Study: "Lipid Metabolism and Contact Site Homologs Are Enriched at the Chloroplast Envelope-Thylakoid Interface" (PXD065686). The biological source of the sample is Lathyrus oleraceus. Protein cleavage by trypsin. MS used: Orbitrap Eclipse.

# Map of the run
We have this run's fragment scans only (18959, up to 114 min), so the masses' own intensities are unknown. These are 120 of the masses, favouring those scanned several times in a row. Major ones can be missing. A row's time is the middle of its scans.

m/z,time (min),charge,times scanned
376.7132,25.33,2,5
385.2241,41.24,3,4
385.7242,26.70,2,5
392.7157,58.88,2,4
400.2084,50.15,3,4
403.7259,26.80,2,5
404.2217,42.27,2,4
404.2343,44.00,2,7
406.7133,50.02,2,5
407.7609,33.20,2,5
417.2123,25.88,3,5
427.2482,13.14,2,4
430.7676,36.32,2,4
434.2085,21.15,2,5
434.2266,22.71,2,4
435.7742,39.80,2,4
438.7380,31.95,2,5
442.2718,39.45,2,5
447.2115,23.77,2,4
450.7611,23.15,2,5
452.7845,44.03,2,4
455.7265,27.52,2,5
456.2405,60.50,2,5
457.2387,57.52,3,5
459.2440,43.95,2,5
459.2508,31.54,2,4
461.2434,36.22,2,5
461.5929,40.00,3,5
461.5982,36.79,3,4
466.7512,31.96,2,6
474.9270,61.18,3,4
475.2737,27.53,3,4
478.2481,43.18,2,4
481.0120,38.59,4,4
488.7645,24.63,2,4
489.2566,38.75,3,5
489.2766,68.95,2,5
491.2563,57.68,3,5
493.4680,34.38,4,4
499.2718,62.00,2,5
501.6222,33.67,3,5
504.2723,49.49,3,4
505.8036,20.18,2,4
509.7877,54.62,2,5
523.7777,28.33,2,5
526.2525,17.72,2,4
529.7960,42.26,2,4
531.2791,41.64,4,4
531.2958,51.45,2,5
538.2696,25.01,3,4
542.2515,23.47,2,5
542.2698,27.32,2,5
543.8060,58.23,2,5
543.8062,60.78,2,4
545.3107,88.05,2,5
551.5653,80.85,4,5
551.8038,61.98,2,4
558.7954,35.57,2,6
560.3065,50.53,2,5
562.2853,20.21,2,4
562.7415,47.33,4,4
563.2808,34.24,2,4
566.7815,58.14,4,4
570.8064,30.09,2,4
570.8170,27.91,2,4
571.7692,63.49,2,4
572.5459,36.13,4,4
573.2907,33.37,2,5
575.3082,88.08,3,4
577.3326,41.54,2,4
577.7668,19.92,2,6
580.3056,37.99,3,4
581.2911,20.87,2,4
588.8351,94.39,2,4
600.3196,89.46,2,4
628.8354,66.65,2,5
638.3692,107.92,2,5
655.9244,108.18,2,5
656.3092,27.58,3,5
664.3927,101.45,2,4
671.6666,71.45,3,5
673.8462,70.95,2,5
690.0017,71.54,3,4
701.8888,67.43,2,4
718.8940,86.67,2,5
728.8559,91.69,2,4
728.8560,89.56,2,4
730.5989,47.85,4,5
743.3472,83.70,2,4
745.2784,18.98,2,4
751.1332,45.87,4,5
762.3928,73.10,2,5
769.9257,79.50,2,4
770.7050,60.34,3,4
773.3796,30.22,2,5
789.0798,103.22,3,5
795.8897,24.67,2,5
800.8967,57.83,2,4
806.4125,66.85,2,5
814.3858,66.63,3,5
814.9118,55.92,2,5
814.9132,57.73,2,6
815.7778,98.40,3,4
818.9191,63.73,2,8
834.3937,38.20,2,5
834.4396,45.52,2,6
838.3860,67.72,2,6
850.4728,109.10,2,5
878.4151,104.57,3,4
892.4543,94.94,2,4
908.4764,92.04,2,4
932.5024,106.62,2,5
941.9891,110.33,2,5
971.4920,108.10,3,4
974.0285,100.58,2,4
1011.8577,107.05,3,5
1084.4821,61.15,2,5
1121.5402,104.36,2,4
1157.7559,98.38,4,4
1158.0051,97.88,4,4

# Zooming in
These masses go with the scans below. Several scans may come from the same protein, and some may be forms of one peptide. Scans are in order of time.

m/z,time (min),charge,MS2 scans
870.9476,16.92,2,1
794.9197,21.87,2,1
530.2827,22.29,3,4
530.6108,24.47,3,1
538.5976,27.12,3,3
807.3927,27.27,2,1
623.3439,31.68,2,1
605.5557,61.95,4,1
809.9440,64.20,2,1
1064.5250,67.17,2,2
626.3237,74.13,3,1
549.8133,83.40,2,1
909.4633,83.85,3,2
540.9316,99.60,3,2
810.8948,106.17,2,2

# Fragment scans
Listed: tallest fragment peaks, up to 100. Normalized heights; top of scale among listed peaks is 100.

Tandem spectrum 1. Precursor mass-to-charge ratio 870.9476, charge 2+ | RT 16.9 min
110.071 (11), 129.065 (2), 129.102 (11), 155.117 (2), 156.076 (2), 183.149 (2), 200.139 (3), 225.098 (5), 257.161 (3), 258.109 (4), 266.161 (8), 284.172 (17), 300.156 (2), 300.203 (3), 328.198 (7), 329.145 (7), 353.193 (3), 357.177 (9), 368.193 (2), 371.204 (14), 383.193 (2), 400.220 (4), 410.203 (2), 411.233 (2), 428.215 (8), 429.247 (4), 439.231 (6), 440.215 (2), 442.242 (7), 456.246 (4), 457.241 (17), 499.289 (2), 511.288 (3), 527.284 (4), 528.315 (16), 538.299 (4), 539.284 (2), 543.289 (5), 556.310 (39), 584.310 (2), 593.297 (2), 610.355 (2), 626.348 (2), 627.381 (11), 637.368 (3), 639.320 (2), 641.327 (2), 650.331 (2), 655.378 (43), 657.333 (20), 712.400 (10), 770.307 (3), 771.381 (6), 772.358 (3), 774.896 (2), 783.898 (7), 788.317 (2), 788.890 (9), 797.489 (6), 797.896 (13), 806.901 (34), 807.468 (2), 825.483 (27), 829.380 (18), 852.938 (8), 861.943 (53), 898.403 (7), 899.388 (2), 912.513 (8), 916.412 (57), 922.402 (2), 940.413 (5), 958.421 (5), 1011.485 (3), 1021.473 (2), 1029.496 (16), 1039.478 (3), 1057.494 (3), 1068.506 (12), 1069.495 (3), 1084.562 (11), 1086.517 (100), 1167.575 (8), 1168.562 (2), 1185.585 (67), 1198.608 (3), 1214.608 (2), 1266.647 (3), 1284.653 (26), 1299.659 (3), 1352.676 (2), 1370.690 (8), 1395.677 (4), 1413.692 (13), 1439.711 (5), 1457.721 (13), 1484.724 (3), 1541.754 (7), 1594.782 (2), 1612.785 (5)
What it could be: {"KAGAEVVGISGDNTASHK": 0.99}
From: Peroxiredoxin Q, chloroplastic (KIW84_040684, A0A9D5AKE0)
What each peak is:
110.07	imm H
129.07	int(AG)
129.10	y1-H2O+
200.14	b2+
225.10	int(SH)
257.16	b3+
258.11	int(GAE)
266.16	y2-H2O+
284.17	y2+
300.16	int(AEV)
300.20	a4+
328.20	b4+
329.15	int(AGAE)
353.19	y3-H2O+
357.18	int(GAEV)
371.20	y3+
429.25	a5+
439.23	b5-H2O+
440.22	b5-NH3+
442.24	y4+
457.24	b5+
528.32	a6+
538.30	b6-H2O+
539.28	b6-NH3+
543.29	y5+
556.31	b6+
593.30	y12++
627.38	a7+
637.37	b7-H2O+
639.32	y6-H2O+
641.33	b14-H2O++
650.33	b14++
655.38	b7+
657.33	y6+
712.40	b8+
771.38	y16++
772.36	y7+
788.89	b17-H2O++
797.49	a9+
797.90	b17++
806.90	y17++
807.47	b9-H2O+
825.48	b9+
829.38	y8+
861.94	precursor-H2O++
898.40	y9-H2O+
899.39	y9-NH3+
912.51	b10+
916.41	y9+
1011.49	y10-H2O+
1029.50	y10+
1068.51	y11-H2O+
1069.50	y11-NH3+
1084.56	b12+
1086.52	y11+
1167.58	y12-H2O+
1168.56	y12-NH3+
1185.59	y12+
1198.61	b13+
1266.65	y13-H2O+
1284.65	y13+
1299.66	b14+
1352.68	b15-H2O+
1370.69	b15+
1395.68	y14-H2O+
1413.69	y14+
1439.71	b16-H2O+
1457.72	b16+
1484.72	y15+
1541.75	y16+
1594.78	b17+
1612.79	y17+

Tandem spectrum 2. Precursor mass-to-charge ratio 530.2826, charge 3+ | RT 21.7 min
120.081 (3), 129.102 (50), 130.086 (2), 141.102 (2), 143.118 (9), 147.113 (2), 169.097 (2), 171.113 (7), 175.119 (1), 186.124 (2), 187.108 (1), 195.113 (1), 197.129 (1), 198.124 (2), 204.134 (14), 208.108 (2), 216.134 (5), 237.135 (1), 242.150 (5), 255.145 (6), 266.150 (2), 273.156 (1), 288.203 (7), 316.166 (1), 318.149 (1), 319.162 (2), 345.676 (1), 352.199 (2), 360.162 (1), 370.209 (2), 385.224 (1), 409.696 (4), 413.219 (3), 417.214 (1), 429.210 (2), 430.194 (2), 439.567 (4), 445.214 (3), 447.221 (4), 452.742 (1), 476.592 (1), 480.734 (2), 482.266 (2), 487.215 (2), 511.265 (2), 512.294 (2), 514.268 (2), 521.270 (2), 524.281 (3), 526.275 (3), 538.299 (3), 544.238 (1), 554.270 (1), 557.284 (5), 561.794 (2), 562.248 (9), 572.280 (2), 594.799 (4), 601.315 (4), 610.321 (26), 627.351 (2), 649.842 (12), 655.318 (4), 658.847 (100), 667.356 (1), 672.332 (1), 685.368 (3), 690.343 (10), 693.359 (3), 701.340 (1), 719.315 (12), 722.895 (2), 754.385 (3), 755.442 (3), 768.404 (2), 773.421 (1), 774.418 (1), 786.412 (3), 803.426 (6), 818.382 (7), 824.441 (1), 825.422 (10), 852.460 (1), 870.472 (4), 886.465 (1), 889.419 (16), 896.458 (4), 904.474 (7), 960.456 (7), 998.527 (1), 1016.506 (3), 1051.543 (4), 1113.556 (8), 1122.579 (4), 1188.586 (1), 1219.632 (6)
What it could be: {"GSKPPAFTLKDQDGK": 0.99}
From: Peroxiredoxin Q, chloroplastic (KIW84_040684, A0A9D5AKE0)
What each peak is:
120.08	imm F
129.10	y1-H2O+
130.09	y1-NH3+
141.10	int(PA-CO)
147.11	y1+
169.10	int(PA)
186.12	y2-H2O+
187.11	y2-NH3+
195.11	int(PP)
198.12	int(SK-H2O)
204.13	y2+
216.13	int(SK)
255.15	b3-H2O+
266.15	int(PPA)
273.16	b3+
316.17	int(PAF)
319.16	y3+
345.68	y6++
352.20	b4-H2O+
370.21	b4+
413.22	int(PPAF)
417.21	int(PAFT)
429.21	y4-H2O+
430.19	y4-NH3+
439.57	y12+++
447.22	y4+
452.74	y8++
482.27	y13+++
487.22	int(KDQD)
514.27	int(PPAFT)
521.27	b6-NH3+
524.28	precursor-H2O+++
526.28	y9++
538.30	b6+
544.24	y5-H2O+
561.79	y10++
562.25	y5+
601.32	y11-H2O++
610.32	y11++
627.35	int(PPAFTL)
649.84	y12-H2O++
658.85	y12++
667.36	b7-H2O+
672.33	y6-H2O+
685.37	b7+
690.34	y6+
693.36	b13++
722.90	y13++
768.40	b8-H2O+
786.41	b8+
803.43	y7+
886.47	y8-H2O+
904.47	y8+
1051.54	y9+
1122.58	y10+
1219.63	y11+

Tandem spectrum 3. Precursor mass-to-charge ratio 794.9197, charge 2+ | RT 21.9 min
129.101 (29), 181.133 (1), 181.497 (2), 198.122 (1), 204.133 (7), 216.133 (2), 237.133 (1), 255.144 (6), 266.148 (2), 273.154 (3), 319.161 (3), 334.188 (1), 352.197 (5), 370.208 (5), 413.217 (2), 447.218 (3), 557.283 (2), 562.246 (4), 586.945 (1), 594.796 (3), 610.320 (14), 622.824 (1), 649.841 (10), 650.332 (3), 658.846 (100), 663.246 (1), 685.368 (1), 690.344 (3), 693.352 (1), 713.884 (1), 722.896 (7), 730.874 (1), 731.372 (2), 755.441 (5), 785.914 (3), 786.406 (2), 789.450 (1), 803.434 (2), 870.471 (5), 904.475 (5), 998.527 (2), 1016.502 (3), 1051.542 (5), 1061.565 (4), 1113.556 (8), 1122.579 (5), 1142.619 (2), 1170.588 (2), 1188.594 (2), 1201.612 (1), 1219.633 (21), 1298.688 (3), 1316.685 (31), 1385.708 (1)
Same neutral mass as scan 2, in a different charge state and at about the same time. Shared peaks include scan 2's y7+, y8+, y9+, y10+, y11+, y11++, y12++ and y13++.
What it could be: {"GSKPPAFTLKDQDGK": 0.99}
From: Peroxiredoxin Q, chloroplastic (KIW84_040684, A0A9D5AKE0)
What each peak is:
129.10	y1-H2O+
198.12	int(SK-H2O)
204.13	y2+
216.13	int(SK)
255.14	b3-H2O+
266.15	int(PPA)
273.15	b3+
319.16	y3+
352.20	b4-H2O+
370.21	b4+
413.22	int(PPAF)
447.22	y4+
562.25	y5+
610.32	y11++
649.84	y12-H2O++
650.33	y12-NH3++
658.85	y12++
685.37	b7+
690.34	y6+
693.35	b13++
713.88	y13-H2O++
722.90	y13++
785.91	precursor-H2O++
786.41	b8+
803.43	y7+
904.48	y8+
1051.54	y9+
1122.58	y10+
1142.62	b11+
1201.61	y11-H2O+
1219.63	y11+
1298.69	y12-H2O+
1316.69	y12+
1385.71	b13+

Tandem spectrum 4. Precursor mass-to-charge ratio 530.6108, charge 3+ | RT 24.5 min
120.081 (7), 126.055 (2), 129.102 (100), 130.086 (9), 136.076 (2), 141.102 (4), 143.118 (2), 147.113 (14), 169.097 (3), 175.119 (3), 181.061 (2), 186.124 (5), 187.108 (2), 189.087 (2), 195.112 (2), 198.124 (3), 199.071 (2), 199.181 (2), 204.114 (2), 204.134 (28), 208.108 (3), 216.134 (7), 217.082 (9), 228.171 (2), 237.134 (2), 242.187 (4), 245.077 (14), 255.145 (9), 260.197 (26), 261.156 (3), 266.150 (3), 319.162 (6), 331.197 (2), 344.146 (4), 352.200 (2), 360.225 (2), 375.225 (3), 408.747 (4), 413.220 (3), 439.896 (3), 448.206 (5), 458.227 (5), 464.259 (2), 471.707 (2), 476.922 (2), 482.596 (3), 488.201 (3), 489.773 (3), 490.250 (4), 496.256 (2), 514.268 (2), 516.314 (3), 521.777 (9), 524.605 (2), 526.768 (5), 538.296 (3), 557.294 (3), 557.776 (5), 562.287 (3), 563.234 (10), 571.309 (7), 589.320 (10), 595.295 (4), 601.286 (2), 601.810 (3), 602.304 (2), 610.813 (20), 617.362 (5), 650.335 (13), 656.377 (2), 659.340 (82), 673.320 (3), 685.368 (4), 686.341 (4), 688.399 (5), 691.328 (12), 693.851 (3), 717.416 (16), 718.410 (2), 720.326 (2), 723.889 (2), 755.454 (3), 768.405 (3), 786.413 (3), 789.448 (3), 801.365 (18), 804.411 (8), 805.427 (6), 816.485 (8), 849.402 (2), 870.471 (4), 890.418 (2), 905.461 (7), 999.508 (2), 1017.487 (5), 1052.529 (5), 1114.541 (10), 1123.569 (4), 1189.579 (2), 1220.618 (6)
Compared with scan 2, the neutral mass is about 0.98 Da heavier. Recurring here: scan 2's b6+, b7+, b8+, y1+, y2+ and y3+. Moved by the same mass, divided by the ion's charge: scan 2's b13++ to 693.85, y4+ to 448.21, y5+ to 563.23, y6+ to 691.33, y7+ to 804.41.
What it could be: {"GSKPPAFTLKDQ(deam)DGK": 0.99}
From: Peroxiredoxin Q, chloroplastic (KIW84_040684, A0A9D5AKE0)
What each peak is:
120.08	imm F
129.10	y1-H2O+
130.09	y1-NH3+
141.10	int(PA-CO)
147.11	y1+
169.10	int(PA)
186.12	y2-H2O+
187.11	y2-NH3+
195.11	int(PP)
198.12	int(SK-H2O)
204.13	y2+
216.13	int(SK)
217.08	int(DQ(deam)-CO)
242.19	int(LK)
245.08	int(DQ(deam))
255.15	b3-H2O+
266.15	int(PPA)
319.16	y3+
352.20	b4-H2O+
413.22	int(PPAF)
439.90	y12+++
448.21	y4+
482.60	y13+++
488.20	int(KDQ(deam)D)
514.27	int(PPAFT)
524.61	precursor-H2O+++
526.77	y9++
538.30	b6+
562.29	y10++
563.23	y5+
601.81	y11-H2O++
602.30	y11-NH3++
610.81	y11++
650.34	y12-H2O++
659.34	y12++
673.32	y6-H2O+
685.37	b7+
691.33	y6+
693.85	b13++
768.41	b8-H2O+
786.41	b8+
804.41	y7+
905.46	y8+
1052.53	y9+
1123.57	y10+
1220.62	y11+

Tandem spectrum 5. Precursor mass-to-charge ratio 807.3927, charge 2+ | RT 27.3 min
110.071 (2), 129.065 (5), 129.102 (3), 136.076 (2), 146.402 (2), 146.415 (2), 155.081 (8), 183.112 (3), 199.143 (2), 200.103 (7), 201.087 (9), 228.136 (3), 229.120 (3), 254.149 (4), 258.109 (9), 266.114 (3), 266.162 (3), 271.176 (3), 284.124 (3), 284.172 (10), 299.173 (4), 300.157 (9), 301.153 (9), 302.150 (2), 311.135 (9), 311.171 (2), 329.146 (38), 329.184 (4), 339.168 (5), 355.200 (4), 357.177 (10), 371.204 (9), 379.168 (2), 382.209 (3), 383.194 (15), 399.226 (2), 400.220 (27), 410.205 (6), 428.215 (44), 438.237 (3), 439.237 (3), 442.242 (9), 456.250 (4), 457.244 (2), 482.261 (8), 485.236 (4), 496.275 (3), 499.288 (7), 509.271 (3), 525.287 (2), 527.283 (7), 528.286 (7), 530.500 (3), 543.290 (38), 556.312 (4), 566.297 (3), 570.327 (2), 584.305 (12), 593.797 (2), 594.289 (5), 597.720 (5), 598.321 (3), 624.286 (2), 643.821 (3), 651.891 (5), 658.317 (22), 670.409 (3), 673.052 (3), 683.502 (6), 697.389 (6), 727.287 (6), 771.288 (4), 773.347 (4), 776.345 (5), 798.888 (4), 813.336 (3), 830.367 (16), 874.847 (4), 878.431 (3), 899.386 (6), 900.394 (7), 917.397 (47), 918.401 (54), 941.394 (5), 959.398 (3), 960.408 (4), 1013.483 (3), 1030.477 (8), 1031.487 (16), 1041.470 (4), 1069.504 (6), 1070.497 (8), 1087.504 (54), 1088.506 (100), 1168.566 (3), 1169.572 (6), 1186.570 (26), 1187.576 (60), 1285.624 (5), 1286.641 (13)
Relative to scan 1, this peptide measures about 127.11 Da lighter. Shared peaks include scan 1's y2+, y3+, y4+ and y5+.
What it could be: {"AGAEVVGISGDN(deam)TASHK": 0.99}
From: Peroxiredoxin Q, chloroplastic (KIW84_040684, A0A9D5AKE0)
What each peak is:
110.07	imm H
129.07	b2+
129.10	y1-H2O+
199.14	int(VV)
200.10	b3+
201.09	int(AE)
229.12	int(EV)
258.11	int(GAE)
266.16	y2-H2O+
284.17	y2+
300.16	int(AEV)
301.15	a4+
311.14	b4-H2O+
329.15	b4+
357.18	int(GAEV)
371.20	y3+
399.23	int(AEVV)
400.22	a5+
410.21	b5-H2O+
428.22	b5+
442.24	y4+
499.29	a6+
509.27	b6-H2O+
527.28	b6+
543.29	y5+
556.31	a7+
566.30	b7-H2O+
584.31	b7+
658.32	y6+
697.39	b8+
773.35	y7+
798.89	precursor-NH3++
813.34	y8-NH3+
830.37	y8+
899.39	y9-H2O+
900.39	y9-H2O+ isotope
917.40	y9+
918.40	y9+ isotope
1030.48	y10+
1087.50	y11+
1168.57	y12-H2O+
1186.57	y12+

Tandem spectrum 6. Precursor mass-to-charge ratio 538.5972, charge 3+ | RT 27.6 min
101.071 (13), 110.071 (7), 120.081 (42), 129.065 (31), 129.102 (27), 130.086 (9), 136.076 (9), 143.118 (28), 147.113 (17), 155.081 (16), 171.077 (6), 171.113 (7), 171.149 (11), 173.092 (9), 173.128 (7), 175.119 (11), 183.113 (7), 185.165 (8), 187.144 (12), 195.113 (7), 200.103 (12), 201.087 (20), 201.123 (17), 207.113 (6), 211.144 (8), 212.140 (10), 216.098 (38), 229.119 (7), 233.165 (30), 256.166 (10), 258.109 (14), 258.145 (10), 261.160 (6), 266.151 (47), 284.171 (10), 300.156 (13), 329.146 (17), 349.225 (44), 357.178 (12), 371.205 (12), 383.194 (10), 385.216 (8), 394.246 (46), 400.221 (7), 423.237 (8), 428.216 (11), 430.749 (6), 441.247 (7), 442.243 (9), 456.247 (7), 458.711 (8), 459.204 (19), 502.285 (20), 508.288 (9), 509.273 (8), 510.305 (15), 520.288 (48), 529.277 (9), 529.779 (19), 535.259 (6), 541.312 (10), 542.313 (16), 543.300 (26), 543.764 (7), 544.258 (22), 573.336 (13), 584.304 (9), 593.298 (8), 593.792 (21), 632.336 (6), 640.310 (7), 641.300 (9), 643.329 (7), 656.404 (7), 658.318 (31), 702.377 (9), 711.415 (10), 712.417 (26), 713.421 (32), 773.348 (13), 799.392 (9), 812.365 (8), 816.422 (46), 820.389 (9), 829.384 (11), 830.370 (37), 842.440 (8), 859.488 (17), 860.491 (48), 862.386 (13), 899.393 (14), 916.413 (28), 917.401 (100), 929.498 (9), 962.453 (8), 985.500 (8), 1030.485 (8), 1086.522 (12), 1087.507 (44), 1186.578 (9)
Same neutral mass as scan 5, at another charge and at about the same time. The peaks in common include that scan's y4+, y6+, y7+, y8+, y9+, y10+, y11+ and y12+.
What it could be: {"AGAEVVGISGDN(deam)TASHK": 0.99}
From: Peroxiredoxin Q, chloroplastic (KIW84_040684, A0A9D5AKE0)
What each peak is:
101.07	a2+
110.07	imm H
129.07	b2+
129.10	y1-H2O+
130.09	y1-NH3+
147.11	y1+
200.10	b3+
256.17	int(VVG)
258.11	int(GAE)
258.15	int(GIS)
284.17	y2+
300.16	int(AEV)
329.15	b4+
357.18	int(GAEV)
371.21	y3+
400.22	a5+
428.22	b5+
442.24	y4+
459.20	y9++
509.27	b6-H2O+
535.26	y11-H2O++
544.26	y11++
584.30	b7+
593.79	y12++
640.31	y6-H2O+
641.30	y6-NH3+
643.33	y13++
658.32	y6+
773.35	y7+
812.37	y8-H2O+
830.37	y8+
899.39	y9-H2O+
917.40	y9+
1030.49	y10+
1087.51	y11+
1186.58	y12+

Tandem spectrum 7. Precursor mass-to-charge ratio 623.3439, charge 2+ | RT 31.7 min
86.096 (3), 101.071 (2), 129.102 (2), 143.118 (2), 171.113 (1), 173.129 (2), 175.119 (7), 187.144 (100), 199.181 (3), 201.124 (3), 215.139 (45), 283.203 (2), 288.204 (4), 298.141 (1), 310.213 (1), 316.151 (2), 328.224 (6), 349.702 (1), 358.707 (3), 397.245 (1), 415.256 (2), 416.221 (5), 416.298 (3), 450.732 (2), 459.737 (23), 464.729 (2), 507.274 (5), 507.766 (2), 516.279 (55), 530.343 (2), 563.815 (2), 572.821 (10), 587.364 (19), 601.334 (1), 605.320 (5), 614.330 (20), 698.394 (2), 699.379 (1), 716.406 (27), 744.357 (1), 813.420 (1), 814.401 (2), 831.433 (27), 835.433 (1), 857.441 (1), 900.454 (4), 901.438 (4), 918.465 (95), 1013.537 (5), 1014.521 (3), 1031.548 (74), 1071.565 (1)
What it could be: {"TLLSDEGNKIR": 0.99}
From: Peroxiredoxin Q, chloroplastic (KIW84_040684, A0A9D5AKE0)
What each peak is:
86.10	imm L/I
173.13	int(LS-CO)
175.12	y1+
187.14	a2+
201.12	int(LS)
215.14	b2+
288.20	y2+
298.14	int(LSD-H2O)
310.21	b3-H2O+
316.15	int(LSD)
328.22	b3+
349.70	y6-H2O++
358.71	y6++
397.25	b4-H2O+
415.26	b4+
416.22	y7++
416.30	y3+
450.73	y8-H2O++
459.74	y8++
507.27	y9-H2O++
507.77	y9-NH3++
516.28	y9++
530.34	y4+
563.82	y10-H2O++
572.82	y10++
587.36	y5+
698.39	y6-H2O+
699.38	y6-NH3+
716.41	y6+
813.42	y7-H2O+
814.40	y7-NH3+
831.43	y7+
900.45	y8-H2O+
901.44	y8-NH3+
918.47	y8+
1013.54	y9-H2O+
1014.52	y9-NH3+
1031.55	y9+
1071.57	b10+

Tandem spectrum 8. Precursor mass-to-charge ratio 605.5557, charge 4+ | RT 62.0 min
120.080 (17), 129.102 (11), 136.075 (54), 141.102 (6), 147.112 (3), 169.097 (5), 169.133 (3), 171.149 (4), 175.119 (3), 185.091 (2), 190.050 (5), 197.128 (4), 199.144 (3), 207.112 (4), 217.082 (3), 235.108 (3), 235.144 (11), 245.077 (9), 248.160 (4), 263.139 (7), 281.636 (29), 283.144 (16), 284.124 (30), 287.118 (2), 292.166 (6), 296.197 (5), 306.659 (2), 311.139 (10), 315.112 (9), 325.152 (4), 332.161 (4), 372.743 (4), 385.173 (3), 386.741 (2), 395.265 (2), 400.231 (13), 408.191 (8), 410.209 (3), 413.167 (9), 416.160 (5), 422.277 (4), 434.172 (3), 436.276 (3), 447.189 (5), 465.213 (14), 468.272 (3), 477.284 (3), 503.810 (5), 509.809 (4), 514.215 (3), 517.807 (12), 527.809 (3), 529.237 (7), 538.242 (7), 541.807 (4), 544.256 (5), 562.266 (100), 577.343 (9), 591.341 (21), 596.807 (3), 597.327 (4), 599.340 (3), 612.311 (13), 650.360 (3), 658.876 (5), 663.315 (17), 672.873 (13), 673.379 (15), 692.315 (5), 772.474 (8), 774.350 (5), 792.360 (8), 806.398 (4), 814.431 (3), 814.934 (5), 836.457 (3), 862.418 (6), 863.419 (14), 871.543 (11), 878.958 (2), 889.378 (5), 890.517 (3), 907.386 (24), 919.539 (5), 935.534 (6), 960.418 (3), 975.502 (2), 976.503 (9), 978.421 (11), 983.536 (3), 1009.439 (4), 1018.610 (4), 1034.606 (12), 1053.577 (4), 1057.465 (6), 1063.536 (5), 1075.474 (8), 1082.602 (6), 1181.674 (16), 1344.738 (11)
What it could be: {"YKGKPVVVYFYPADETPGC(cam)TK": 0.99}
From: Peroxiredoxin Q, chloroplastic (KIW84_040684, A0A9D5AKE0)
What each peak is:
120.08	imm F
129.10	y1-H2O+
136.08	imm Y
141.10	int(PA-CO)
147.11	y1+
169.10	int(PA)
169.13	int(PV-CO)
171.15	int(VV-CO)
197.13	int(PV)
199.14	int(VV)
217.08	int(DE-CO)
235.14	int(VY-CO)
245.08	int(DE)
248.16	y2+
263.14	int(VY)
281.64	y5++
283.14	int(YF-CO)
284.12	int(PAD)
292.17	b2+
296.20	int(PVV)
311.14	int(YF)
315.11	int(PGC(cam))
332.16	y6++
385.17	int(ETPG)
386.74	b7++
395.27	int(PVVV)
408.19	y3+
410.21	int(VYF)
413.17	int(PADE)
416.16	int(TPGC(cam))
436.28	b8++
447.19	int(YPAD)
465.21	y4+
477.28	b4+
514.22	int(PADET)
517.81	b9++
529.24	y10-H2O++
538.24	y10++
544.26	y5-H2O+
562.27	y5+
591.34	b10++
663.32	y6+
672.87	b11++
673.38	b11++ isotope
772.47	b7+
774.35	y7-H2O+
792.36	y7+
814.43	b14++
814.93	b14++ isotope
871.54	b8+
878.96	b15++
889.38	y8-H2O+
907.39	y8+
960.42	y9-H2O+
978.42	y9+
1034.61	b9+
1057.47	y10-H2O+
1075.47	y10+
1181.67	b10+
1344.74	b11+

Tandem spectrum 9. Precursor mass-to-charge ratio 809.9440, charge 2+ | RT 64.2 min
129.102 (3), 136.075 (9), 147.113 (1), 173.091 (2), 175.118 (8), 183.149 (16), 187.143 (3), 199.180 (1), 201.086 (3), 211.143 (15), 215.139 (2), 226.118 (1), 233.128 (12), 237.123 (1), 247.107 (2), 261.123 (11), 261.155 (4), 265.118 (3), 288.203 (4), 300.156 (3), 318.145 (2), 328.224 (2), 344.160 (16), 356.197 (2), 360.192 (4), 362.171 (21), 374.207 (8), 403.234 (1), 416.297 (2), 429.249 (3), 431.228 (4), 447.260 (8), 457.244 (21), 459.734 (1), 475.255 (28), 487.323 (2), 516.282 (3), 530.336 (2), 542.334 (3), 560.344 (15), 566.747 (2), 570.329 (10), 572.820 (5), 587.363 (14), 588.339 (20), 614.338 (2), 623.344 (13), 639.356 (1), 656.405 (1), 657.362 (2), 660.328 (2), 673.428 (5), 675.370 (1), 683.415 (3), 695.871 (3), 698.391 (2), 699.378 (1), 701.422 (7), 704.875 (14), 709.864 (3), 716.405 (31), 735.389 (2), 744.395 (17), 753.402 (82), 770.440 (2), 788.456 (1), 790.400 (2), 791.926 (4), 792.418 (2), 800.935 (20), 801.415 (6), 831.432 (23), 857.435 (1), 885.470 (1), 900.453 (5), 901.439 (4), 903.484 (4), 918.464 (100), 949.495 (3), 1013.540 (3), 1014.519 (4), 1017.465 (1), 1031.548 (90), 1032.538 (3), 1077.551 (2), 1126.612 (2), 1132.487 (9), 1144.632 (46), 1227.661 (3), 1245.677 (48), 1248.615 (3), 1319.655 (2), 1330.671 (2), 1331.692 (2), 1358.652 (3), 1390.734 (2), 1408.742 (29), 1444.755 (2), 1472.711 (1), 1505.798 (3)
Against scan 7, this peptide measures about 373.20 Da heavier. The peaks in common include scan 7's y5+, y6+, y7+, y8+, y8++, y9+, y9++ and y10++. Moved by the same mass: that scan's b2+ to 588.34 (b5+ here), b3+ to 701.42 (b6+ here), b4+ to 788.46 (b7+ here).
What it could be: {"LPYTLLSDEGNKIR": 0.99}
From: Peroxiredoxin Q, chloroplastic (KIW84_040684, A0A9D5AKE0)
What each peak is:
136.08	imm Y
175.12	y1+
183.15	a2+
187.14	int(TL-CO)
211.14	b2+
215.14	int(TL)
233.13	int(PY-CO)
237.12	int(YT-CO)
247.11	int(YT-H2O)
261.12	int(PY)
265.12	int(YT)
288.20	y2+
328.22	int(TLL)
344.16	int(PYT-H2O)
356.20	b3-H2O+
362.17	int(PYT)
374.21	b3+
416.30	y3+
447.26	a4+
457.24	b4-H2O+
459.73	y8++
475.26	b4+
516.28	y9++
530.34	y4+
560.34	a5+
570.33	b5-H2O+
572.82	y10++
587.36	y5+
588.34	b5+
614.34	y11-H2O++
623.34	y11++
673.43	a6+
675.37	int(PYTLLS)
683.42	b6-H2O+
695.87	y12-H2O++
698.39	y6-H2O+
699.38	y6-NH3+
701.42	b6+
704.88	y12++
716.41	y6+
744.40	y13-H2O++
753.40	y13++
770.44	b7-H2O+
788.46	b7+
800.94	precursor-H2O++
831.43	y7+
885.47	b8-H2O+
900.45	y8-H2O+
901.44	y8-NH3+
903.48	b8+
918.46	y8+
1013.54	y9-H2O+
1014.52	b9-H2O+
1031.55	y9+
1126.61	y10-H2O+
1144.63	y10+
1227.66	y11-H2O+
1245.68	y11+
1331.69	b12+
1390.73	y12-H2O+
1408.74	y12+
1505.80	y13+

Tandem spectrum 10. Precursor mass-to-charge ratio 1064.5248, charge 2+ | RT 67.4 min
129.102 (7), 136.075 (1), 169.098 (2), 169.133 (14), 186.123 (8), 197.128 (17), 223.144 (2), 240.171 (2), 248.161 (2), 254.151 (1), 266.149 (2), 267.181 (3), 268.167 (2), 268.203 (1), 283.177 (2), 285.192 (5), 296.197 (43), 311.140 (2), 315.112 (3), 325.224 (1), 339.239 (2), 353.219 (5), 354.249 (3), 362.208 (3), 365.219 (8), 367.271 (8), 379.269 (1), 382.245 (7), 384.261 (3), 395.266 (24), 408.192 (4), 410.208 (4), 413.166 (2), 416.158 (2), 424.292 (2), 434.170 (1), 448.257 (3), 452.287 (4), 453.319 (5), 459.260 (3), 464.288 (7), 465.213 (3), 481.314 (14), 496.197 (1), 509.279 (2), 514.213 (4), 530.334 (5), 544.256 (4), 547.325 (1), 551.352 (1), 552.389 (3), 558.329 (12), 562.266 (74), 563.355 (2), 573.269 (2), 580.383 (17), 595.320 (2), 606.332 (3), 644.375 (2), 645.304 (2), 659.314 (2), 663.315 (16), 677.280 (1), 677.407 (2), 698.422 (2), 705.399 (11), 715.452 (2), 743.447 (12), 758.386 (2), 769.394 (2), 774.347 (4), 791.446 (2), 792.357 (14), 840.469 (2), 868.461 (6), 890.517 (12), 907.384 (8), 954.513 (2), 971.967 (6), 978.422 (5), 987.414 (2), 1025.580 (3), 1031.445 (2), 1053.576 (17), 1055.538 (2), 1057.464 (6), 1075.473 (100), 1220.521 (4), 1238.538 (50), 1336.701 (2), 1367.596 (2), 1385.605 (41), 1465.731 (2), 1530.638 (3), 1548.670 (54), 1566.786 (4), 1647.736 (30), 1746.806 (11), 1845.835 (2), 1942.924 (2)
Compared with scan 8, this peptide measures about 291.16 Da lighter. Recurring here: scan 8's y3+, y4+, y5+, y6+, y7+, y8+, y9+ and y10+. Shifted by that mass: scan 8's b4+ to 186.12 (b2+ here), b7+ to 481.31 (b5+ here), b8+ to 580.38 (b6+ here), b9+ to 743.45 (b7+ here), b10+ to 890.52 (b8+ here).
What it could be: {"GKPVVVYFYPADETPGC(cam)TK": 0.99}
From: Peroxiredoxin Q, chloroplastic (KIW84_040684, A0A9D5AKE0)
What each peak is:
129.10	y1-H2O+
136.08	imm Y
169.10	b2-NH3+
169.13	int(PV-CO)
186.12	b2+
197.13	int(PV)
248.16	y2+
266.15	b3-NH3+
283.18	b3+
296.20	int(PVV)
311.14	int(YF)
315.11	int(PGC(cam))
325.22	int(KPV)
354.25	a4+
362.21	int(VVY)
365.22	b4-NH3+
382.25	b4+
395.27	int(PVVV)
408.19	y3+
410.21	int(VYF)
413.17	int(PADE)
416.16	int(TPGC(cam))
424.29	int(KPVV)
453.32	a5+
464.29	b5-NH3+
465.21	y4+
481.31	b5+
509.28	int(VVYF)
514.21	int(PADET)
544.26	y5-H2O+
552.39	a6+
558.33	int(PVVVY)
562.27	y5+
563.36	b6-NH3+
573.27	int(VYFY)
580.38	b6+
645.30	y6-H2O+
663.32	y6+
705.40	int(PVVVYF)
715.45	a7+
743.45	b7+
774.35	y7-H2O+
792.36	y7+
890.52	b8+
907.38	y8+
971.97	y17++
978.42	y9+
1025.58	a9+
1053.58	b9+
1057.46	y10-H2O+
1075.47	y10+
1220.52	y11-H2O+
1238.54	y11+
1336.70	b12+
1367.60	y12-H2O+
1385.61	y12+
1465.73	b13+
1548.67	y13+
1566.79	b14+
1647.74	y14+
1746.81	y15+
1942.92	y17+

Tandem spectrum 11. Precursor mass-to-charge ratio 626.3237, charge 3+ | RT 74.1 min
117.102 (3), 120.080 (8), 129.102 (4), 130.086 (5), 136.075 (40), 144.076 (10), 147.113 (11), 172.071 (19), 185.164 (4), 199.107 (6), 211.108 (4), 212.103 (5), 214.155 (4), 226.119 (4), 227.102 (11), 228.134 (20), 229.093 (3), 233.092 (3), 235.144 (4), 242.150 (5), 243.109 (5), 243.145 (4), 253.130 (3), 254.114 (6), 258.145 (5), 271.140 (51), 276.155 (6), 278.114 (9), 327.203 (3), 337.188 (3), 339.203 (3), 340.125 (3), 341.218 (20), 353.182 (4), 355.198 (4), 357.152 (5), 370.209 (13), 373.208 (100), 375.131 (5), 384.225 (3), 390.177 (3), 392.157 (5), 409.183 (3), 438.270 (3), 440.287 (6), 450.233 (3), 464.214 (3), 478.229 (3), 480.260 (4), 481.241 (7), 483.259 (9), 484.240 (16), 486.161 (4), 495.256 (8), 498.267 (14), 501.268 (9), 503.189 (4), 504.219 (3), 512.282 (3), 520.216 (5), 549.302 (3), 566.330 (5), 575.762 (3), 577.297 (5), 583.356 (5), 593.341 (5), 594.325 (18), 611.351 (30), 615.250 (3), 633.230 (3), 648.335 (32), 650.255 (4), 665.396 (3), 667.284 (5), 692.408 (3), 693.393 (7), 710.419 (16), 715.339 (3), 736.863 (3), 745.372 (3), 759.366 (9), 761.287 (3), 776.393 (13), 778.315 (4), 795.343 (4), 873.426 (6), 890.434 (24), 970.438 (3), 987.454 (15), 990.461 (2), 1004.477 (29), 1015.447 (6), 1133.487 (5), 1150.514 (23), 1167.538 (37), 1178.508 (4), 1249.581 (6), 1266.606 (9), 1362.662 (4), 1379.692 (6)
What it could be: {"NGVVQLVYNNQFQPEK": 0.99}
From: Peroxiredoxin Q, chloroplastic (KIW84_040684, A0A9D5AKE0)
What each peak is:
120.08	imm F
129.10	y1-H2O+
130.09	y1-NH3+
136.08	imm Y
144.08	a2+
147.11	y1+
172.07	b2+
199.11	int(PE-CO)
214.16	int(QL-CO)
226.12	int(QP)
227.10	int(PE)
228.13	int(VQ)
229.09	int(NN)
242.15	int(QL)
243.11	int(NQ)
243.15	a3+
253.13	b3-H2O+
254.11	b3-NH3+
258.15	y2-H2O+
271.14	b3+
276.16	y2+
278.11	int(YN)
327.20	int(VVQ)
341.22	int(VQL)
353.18	b4-NH3+
355.20	y3-H2O+
357.15	int(NNQ)
370.21	b4+
373.21	y3+
384.23	int(GVVQ)
390.18	int(NQF)
392.16	int(YNN)
440.29	int(VVQL)
480.26	b5-H2O+
481.24	b5-NH3+
483.26	y4-H2O+
484.24	y4-NH3+
498.27	b5+
501.27	y4+
504.22	int(NNQF)
520.22	int(YNNQ)
575.76	y9-NH3++
583.36	a6+
593.34	b6-H2O+
594.33	b6-NH3+
611.35	b6+
648.34	y5+
692.41	b7-H2O+
693.39	b7-NH3+
710.42	b7+
745.37	y12-H2O++
759.37	y6-NH3+
776.39	y6+
890.43	y7+
987.45	y8-NH3+
1004.48	y8+
1150.51	y9-NH3+
1167.54	y9+
1249.58	y10-NH3+
1266.61	y10+
1362.66	y11-NH3+
1379.69	y11+

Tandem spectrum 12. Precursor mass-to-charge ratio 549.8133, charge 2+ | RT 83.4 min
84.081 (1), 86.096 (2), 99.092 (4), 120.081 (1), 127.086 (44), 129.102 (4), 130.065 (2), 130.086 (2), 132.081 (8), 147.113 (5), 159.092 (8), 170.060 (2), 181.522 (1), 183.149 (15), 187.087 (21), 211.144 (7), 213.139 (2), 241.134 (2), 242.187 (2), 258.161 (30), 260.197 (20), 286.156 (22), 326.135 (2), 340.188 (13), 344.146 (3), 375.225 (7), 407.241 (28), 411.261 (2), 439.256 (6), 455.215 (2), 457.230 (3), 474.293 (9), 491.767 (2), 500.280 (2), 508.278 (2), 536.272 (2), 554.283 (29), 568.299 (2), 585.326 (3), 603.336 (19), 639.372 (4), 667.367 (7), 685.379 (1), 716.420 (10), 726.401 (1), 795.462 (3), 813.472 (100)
What it could be: {"VWPIEVDLK": 0.99}
From: Uncharacterized protein (KIW84_031567, A0A9D5AVE4)
What each peak is:
84.08	imm K-NH3
86.10	imm L/I
129.10	y1-H2O+
130.09	y1-NH3+
147.11	y1+
159.09	imm W
183.15	int(PI-CO)
211.14	int(PI)
242.19	y2-H2O+
258.16	a2+
260.20	y2+
286.16	b2+
326.14	int(EVD-H2O)
340.19	int(PIE)
344.15	int(EVD)
375.23	y3+
407.24	y7++
439.26	int(PIEV)
457.23	int(IEVD)
474.29	y4+
491.77	y8-NH3++
500.28	y8++
554.28	int(PIEVD)
585.33	y5-H2O+
603.34	y5+
667.37	int(PIEVDL)
716.42	y6+
795.46	y7-H2O+
813.47	y7+

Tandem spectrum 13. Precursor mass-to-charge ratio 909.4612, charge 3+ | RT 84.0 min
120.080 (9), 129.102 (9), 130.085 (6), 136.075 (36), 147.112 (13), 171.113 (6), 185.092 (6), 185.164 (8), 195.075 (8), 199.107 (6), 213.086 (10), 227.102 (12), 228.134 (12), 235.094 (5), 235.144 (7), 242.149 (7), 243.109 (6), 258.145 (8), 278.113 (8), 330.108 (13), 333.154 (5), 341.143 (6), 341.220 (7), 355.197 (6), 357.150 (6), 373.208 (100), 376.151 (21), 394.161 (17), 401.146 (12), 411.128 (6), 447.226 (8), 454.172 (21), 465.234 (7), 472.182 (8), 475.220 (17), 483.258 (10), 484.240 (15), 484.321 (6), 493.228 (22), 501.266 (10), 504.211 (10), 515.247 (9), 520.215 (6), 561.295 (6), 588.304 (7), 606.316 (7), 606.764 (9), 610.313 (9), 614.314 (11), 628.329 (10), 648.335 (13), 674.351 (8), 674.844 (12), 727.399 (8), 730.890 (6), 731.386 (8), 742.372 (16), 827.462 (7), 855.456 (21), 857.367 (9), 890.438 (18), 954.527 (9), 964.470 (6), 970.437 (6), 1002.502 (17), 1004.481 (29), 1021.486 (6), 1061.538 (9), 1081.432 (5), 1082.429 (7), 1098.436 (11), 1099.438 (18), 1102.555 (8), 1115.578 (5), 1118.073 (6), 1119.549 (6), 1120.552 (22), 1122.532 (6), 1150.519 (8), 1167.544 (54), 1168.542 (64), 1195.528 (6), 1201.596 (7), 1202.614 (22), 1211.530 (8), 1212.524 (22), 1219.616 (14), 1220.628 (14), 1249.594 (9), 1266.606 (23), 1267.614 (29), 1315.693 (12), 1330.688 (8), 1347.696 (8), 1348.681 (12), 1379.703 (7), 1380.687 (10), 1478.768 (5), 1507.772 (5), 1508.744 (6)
Relative to scan 11, this peptide measures about 849.41 Da heavier. Shared peaks include scan 11's y3+, y4+, y5+, y7+, y8+, y9+, y10+ and y11+. Shifted by that mass: scan 11's b2+ to 1021.49 (b9+ here), b3+ to 1120.55 (b10+ here), b4+ to 1219.62 (b11+ here), b5+ to 1347.70 (b12+ here).
What it could be: {"ETYVIDKN(deam)GVVQLVYNNQFQPEK": 0.95}
From: Peroxiredoxin Q, chloroplastic (KIW84_040684, A0A9D5AKE0)
What each peak is:
120.08	imm F
129.10	y1-H2O+
130.09	y1-NH3+
136.08	imm Y
147.11	y1+
199.11	int(PE-CO)
213.09	b2-H2O+
227.10	int(PE)
228.13	int(VQ)
242.15	int(QL)
243.11	int(NQ)
258.15	y2-H2O+
278.11	int(YN)
341.22	int(VQL)
355.20	y3-H2O+
357.15	int(NNQ)
373.21	y3+
376.15	b3-H2O+
394.16	b3+
465.23	a4+
475.22	b4-H2O+
483.26	y4-H2O+
484.24	y4-NH3+
493.23	b4+
501.27	y4+
520.22	int(YNNQ)
588.30	b5-H2O+
606.32	b5+
610.31	b11++
648.34	y5+
674.35	b12++
730.89	b13++
731.39	b13++ isotope
890.44	y7+
964.47	b8+
1004.48	y8+
1021.49	b9+
1102.56	b10-H2O+
1120.55	b10+
1150.52	y9-NH3+
1167.54	y9+
1168.54	y9+ isotope
1201.60	b11-H2O+
1202.61	b11-NH3+
1219.62	b11+
1220.63	b11+ isotope
1249.59	y10-NH3+
1266.61	y10+
1267.61	y10+ isotope
1347.70	b12+
1379.70	y11+
1507.77	y12+

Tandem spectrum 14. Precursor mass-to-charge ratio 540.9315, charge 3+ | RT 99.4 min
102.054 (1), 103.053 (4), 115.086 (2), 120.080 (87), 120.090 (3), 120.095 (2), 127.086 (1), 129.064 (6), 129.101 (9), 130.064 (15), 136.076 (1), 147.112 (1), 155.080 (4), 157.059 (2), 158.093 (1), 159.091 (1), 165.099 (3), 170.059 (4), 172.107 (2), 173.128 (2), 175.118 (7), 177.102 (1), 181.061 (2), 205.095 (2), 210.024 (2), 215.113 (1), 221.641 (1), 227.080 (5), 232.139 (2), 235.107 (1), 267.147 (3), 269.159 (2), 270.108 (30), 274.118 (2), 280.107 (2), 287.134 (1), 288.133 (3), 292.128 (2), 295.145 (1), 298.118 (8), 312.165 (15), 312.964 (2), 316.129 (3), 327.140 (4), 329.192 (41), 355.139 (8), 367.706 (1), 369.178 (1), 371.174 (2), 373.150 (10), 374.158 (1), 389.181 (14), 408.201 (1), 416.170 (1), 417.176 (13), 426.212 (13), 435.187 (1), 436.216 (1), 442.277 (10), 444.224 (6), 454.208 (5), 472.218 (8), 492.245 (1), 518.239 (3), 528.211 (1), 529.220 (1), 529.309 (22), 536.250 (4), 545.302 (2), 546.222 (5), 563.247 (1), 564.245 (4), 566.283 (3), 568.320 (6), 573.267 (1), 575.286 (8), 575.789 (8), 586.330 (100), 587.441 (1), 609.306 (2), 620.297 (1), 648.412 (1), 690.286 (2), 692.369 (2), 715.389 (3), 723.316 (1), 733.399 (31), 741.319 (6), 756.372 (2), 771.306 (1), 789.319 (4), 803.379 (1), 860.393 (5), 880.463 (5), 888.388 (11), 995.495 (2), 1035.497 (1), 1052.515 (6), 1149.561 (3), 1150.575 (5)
What it could be: {"EWGVPGDFFGSLPGR": 0.99}
From: Peroxiredoxin Q, chloroplastic (KIW84_040684, A0A9D5AKE0)
What each peak is:
102.05	a1+
120.08	imm F
127.09	int(PG-CO)
155.08	int(PG)
158.09	y1-NH3+
159.09	imm W
165.10	y3++
175.12	y1+
177.10	int(FG-CO)
205.10	int(FG)
215.11	y2-NH3+
221.64	y4++
232.14	y2+
267.15	int(FF-CO)
270.11	int(PGD)
274.12	int(FGS-H2O)
288.13	a2+
292.13	int(FGS)
295.15	int(FF)
298.12	b2-H2O+
312.17	y3-NH3+
316.13	b2+
329.19	y3+
355.14	b3-H2O+
369.18	int(VPGD)
373.15	b3+
417.18	int(PGDF)
442.28	y4+
444.22	a4+
454.21	b4-H2O+
472.22	b4+
529.31	y5+
564.25	int(PGDFF)
566.28	y11-H2O++
568.32	y6-H2O+
575.29	y11++
575.79	y11++ isotope
586.33	y6+
715.39	y7-H2O+
723.32	b7-H2O+
733.40	y7+
741.32	b7+
860.39	a8+
880.46	y8+
888.39	b8+
995.50	y9+
1035.50	y10-NH3+
1052.52	y10+
1149.56	y11+

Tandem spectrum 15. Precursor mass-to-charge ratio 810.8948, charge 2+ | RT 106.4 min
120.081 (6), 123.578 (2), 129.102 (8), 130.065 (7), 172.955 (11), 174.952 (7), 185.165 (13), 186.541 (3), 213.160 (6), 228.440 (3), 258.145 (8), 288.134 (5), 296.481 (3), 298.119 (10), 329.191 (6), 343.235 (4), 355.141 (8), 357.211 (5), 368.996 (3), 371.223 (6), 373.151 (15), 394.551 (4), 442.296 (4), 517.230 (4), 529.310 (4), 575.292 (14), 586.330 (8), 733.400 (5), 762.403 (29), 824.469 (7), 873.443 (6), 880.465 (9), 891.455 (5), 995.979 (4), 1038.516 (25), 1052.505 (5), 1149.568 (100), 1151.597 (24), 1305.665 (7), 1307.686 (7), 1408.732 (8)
The same neutral mass as scan 14, in a different charge state, but 7 min later. Recurring here: that scan's y3+, y5+, y6+, y7+, y8+, y10+, y11+ and y11++.
What it could be: {"EWGVPGDFFGSLPGR": 0.99}
From: Peroxiredoxin Q, chloroplastic (KIW84_040684, A0A9D5AKE0)
What each peak is:
120.08	imm F
258.15	int(GSL)
288.13	a2+
298.12	b2-H2O+
329.19	y3+
355.14	b3-H2O+
373.15	b3+
529.31	y5+
575.29	y11++
586.33	y6+
733.40	y7+
880.47	y8+
1052.51	y10+
1149.57	y11+
1305.67	y13+

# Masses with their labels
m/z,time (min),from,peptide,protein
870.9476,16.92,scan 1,KAGAEVVGISGDNTASHK,"Peroxiredoxin Q, chloroplastic (A0A9D5AKE0)"
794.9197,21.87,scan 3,GSKPPAFTLKDQDGK,"Peroxiredoxin Q, chloroplastic (A0A9D5AKE0)"
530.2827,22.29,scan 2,GSKPPAFTLKDQDGK,"Peroxiredoxin Q, chloroplastic (A0A9D5AKE0)"
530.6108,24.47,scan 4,GSKPPAFTLKDQ(deam)DGK,"Peroxiredoxin Q, chloroplastic (A0A9D5AKE0)"
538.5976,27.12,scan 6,AGAEVVGISGDN(deam)TASHK,"Peroxiredoxin Q, chloroplastic (A0A9D5AKE0)"
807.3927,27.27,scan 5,AGAEVVGISGDN(deam)TASHK,"Peroxiredoxin Q, chloroplastic (A0A9D5AKE0)"
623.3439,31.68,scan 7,TLLSDEGNKIR,"Peroxiredoxin Q, chloroplastic (A0A9D5AKE0)"
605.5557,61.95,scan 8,YKGKPVVVYFYPADETPGC(cam)TK,"Peroxiredoxin Q, chloroplastic (A0A9D5AKE0)"
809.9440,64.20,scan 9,LPYTLLSDEGNKIR,"Peroxiredoxin Q, chloroplastic (A0A9D5AKE0)"
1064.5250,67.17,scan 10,GKPVVVYFYPADETPGC(cam)TK,"Peroxiredoxin Q, chloroplastic (A0A9D5AKE0)"
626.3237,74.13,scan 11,NGVVQLVYNNQFQPEK,"Peroxiredoxin Q, chloroplastic (A0A9D5AKE0)"
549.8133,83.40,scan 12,VWPIEVDLK,Uncharacterized protein (A0A9D5AVE4)
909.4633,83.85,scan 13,ETYVIDKN(deam)GVVQLVYNNQFQPEK,"Peroxiredoxin Q, chloroplastic (A0A9D5AKE0)"
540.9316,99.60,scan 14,EWGVPGDFFGSLPGR,"Peroxiredoxin Q, chloroplastic (A0A9D5AKE0)"
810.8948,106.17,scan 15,EWGVPGDFFGSLPGR,"Peroxiredoxin Q, chloroplastic (A0A9D5AKE0)"

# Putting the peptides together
- Scans 1, 2, 3, 4, 5, 6, 7, 8, 9, 10, 11, 13, 14 and 15: 10 peptides of Peroxiredoxin Q, chloroplastic (KIW84_040684, A0A9D5AKE0). These scans cover residues 79-93, 100-120, 134-151, 159-172 and 174-211 of its 223 residues.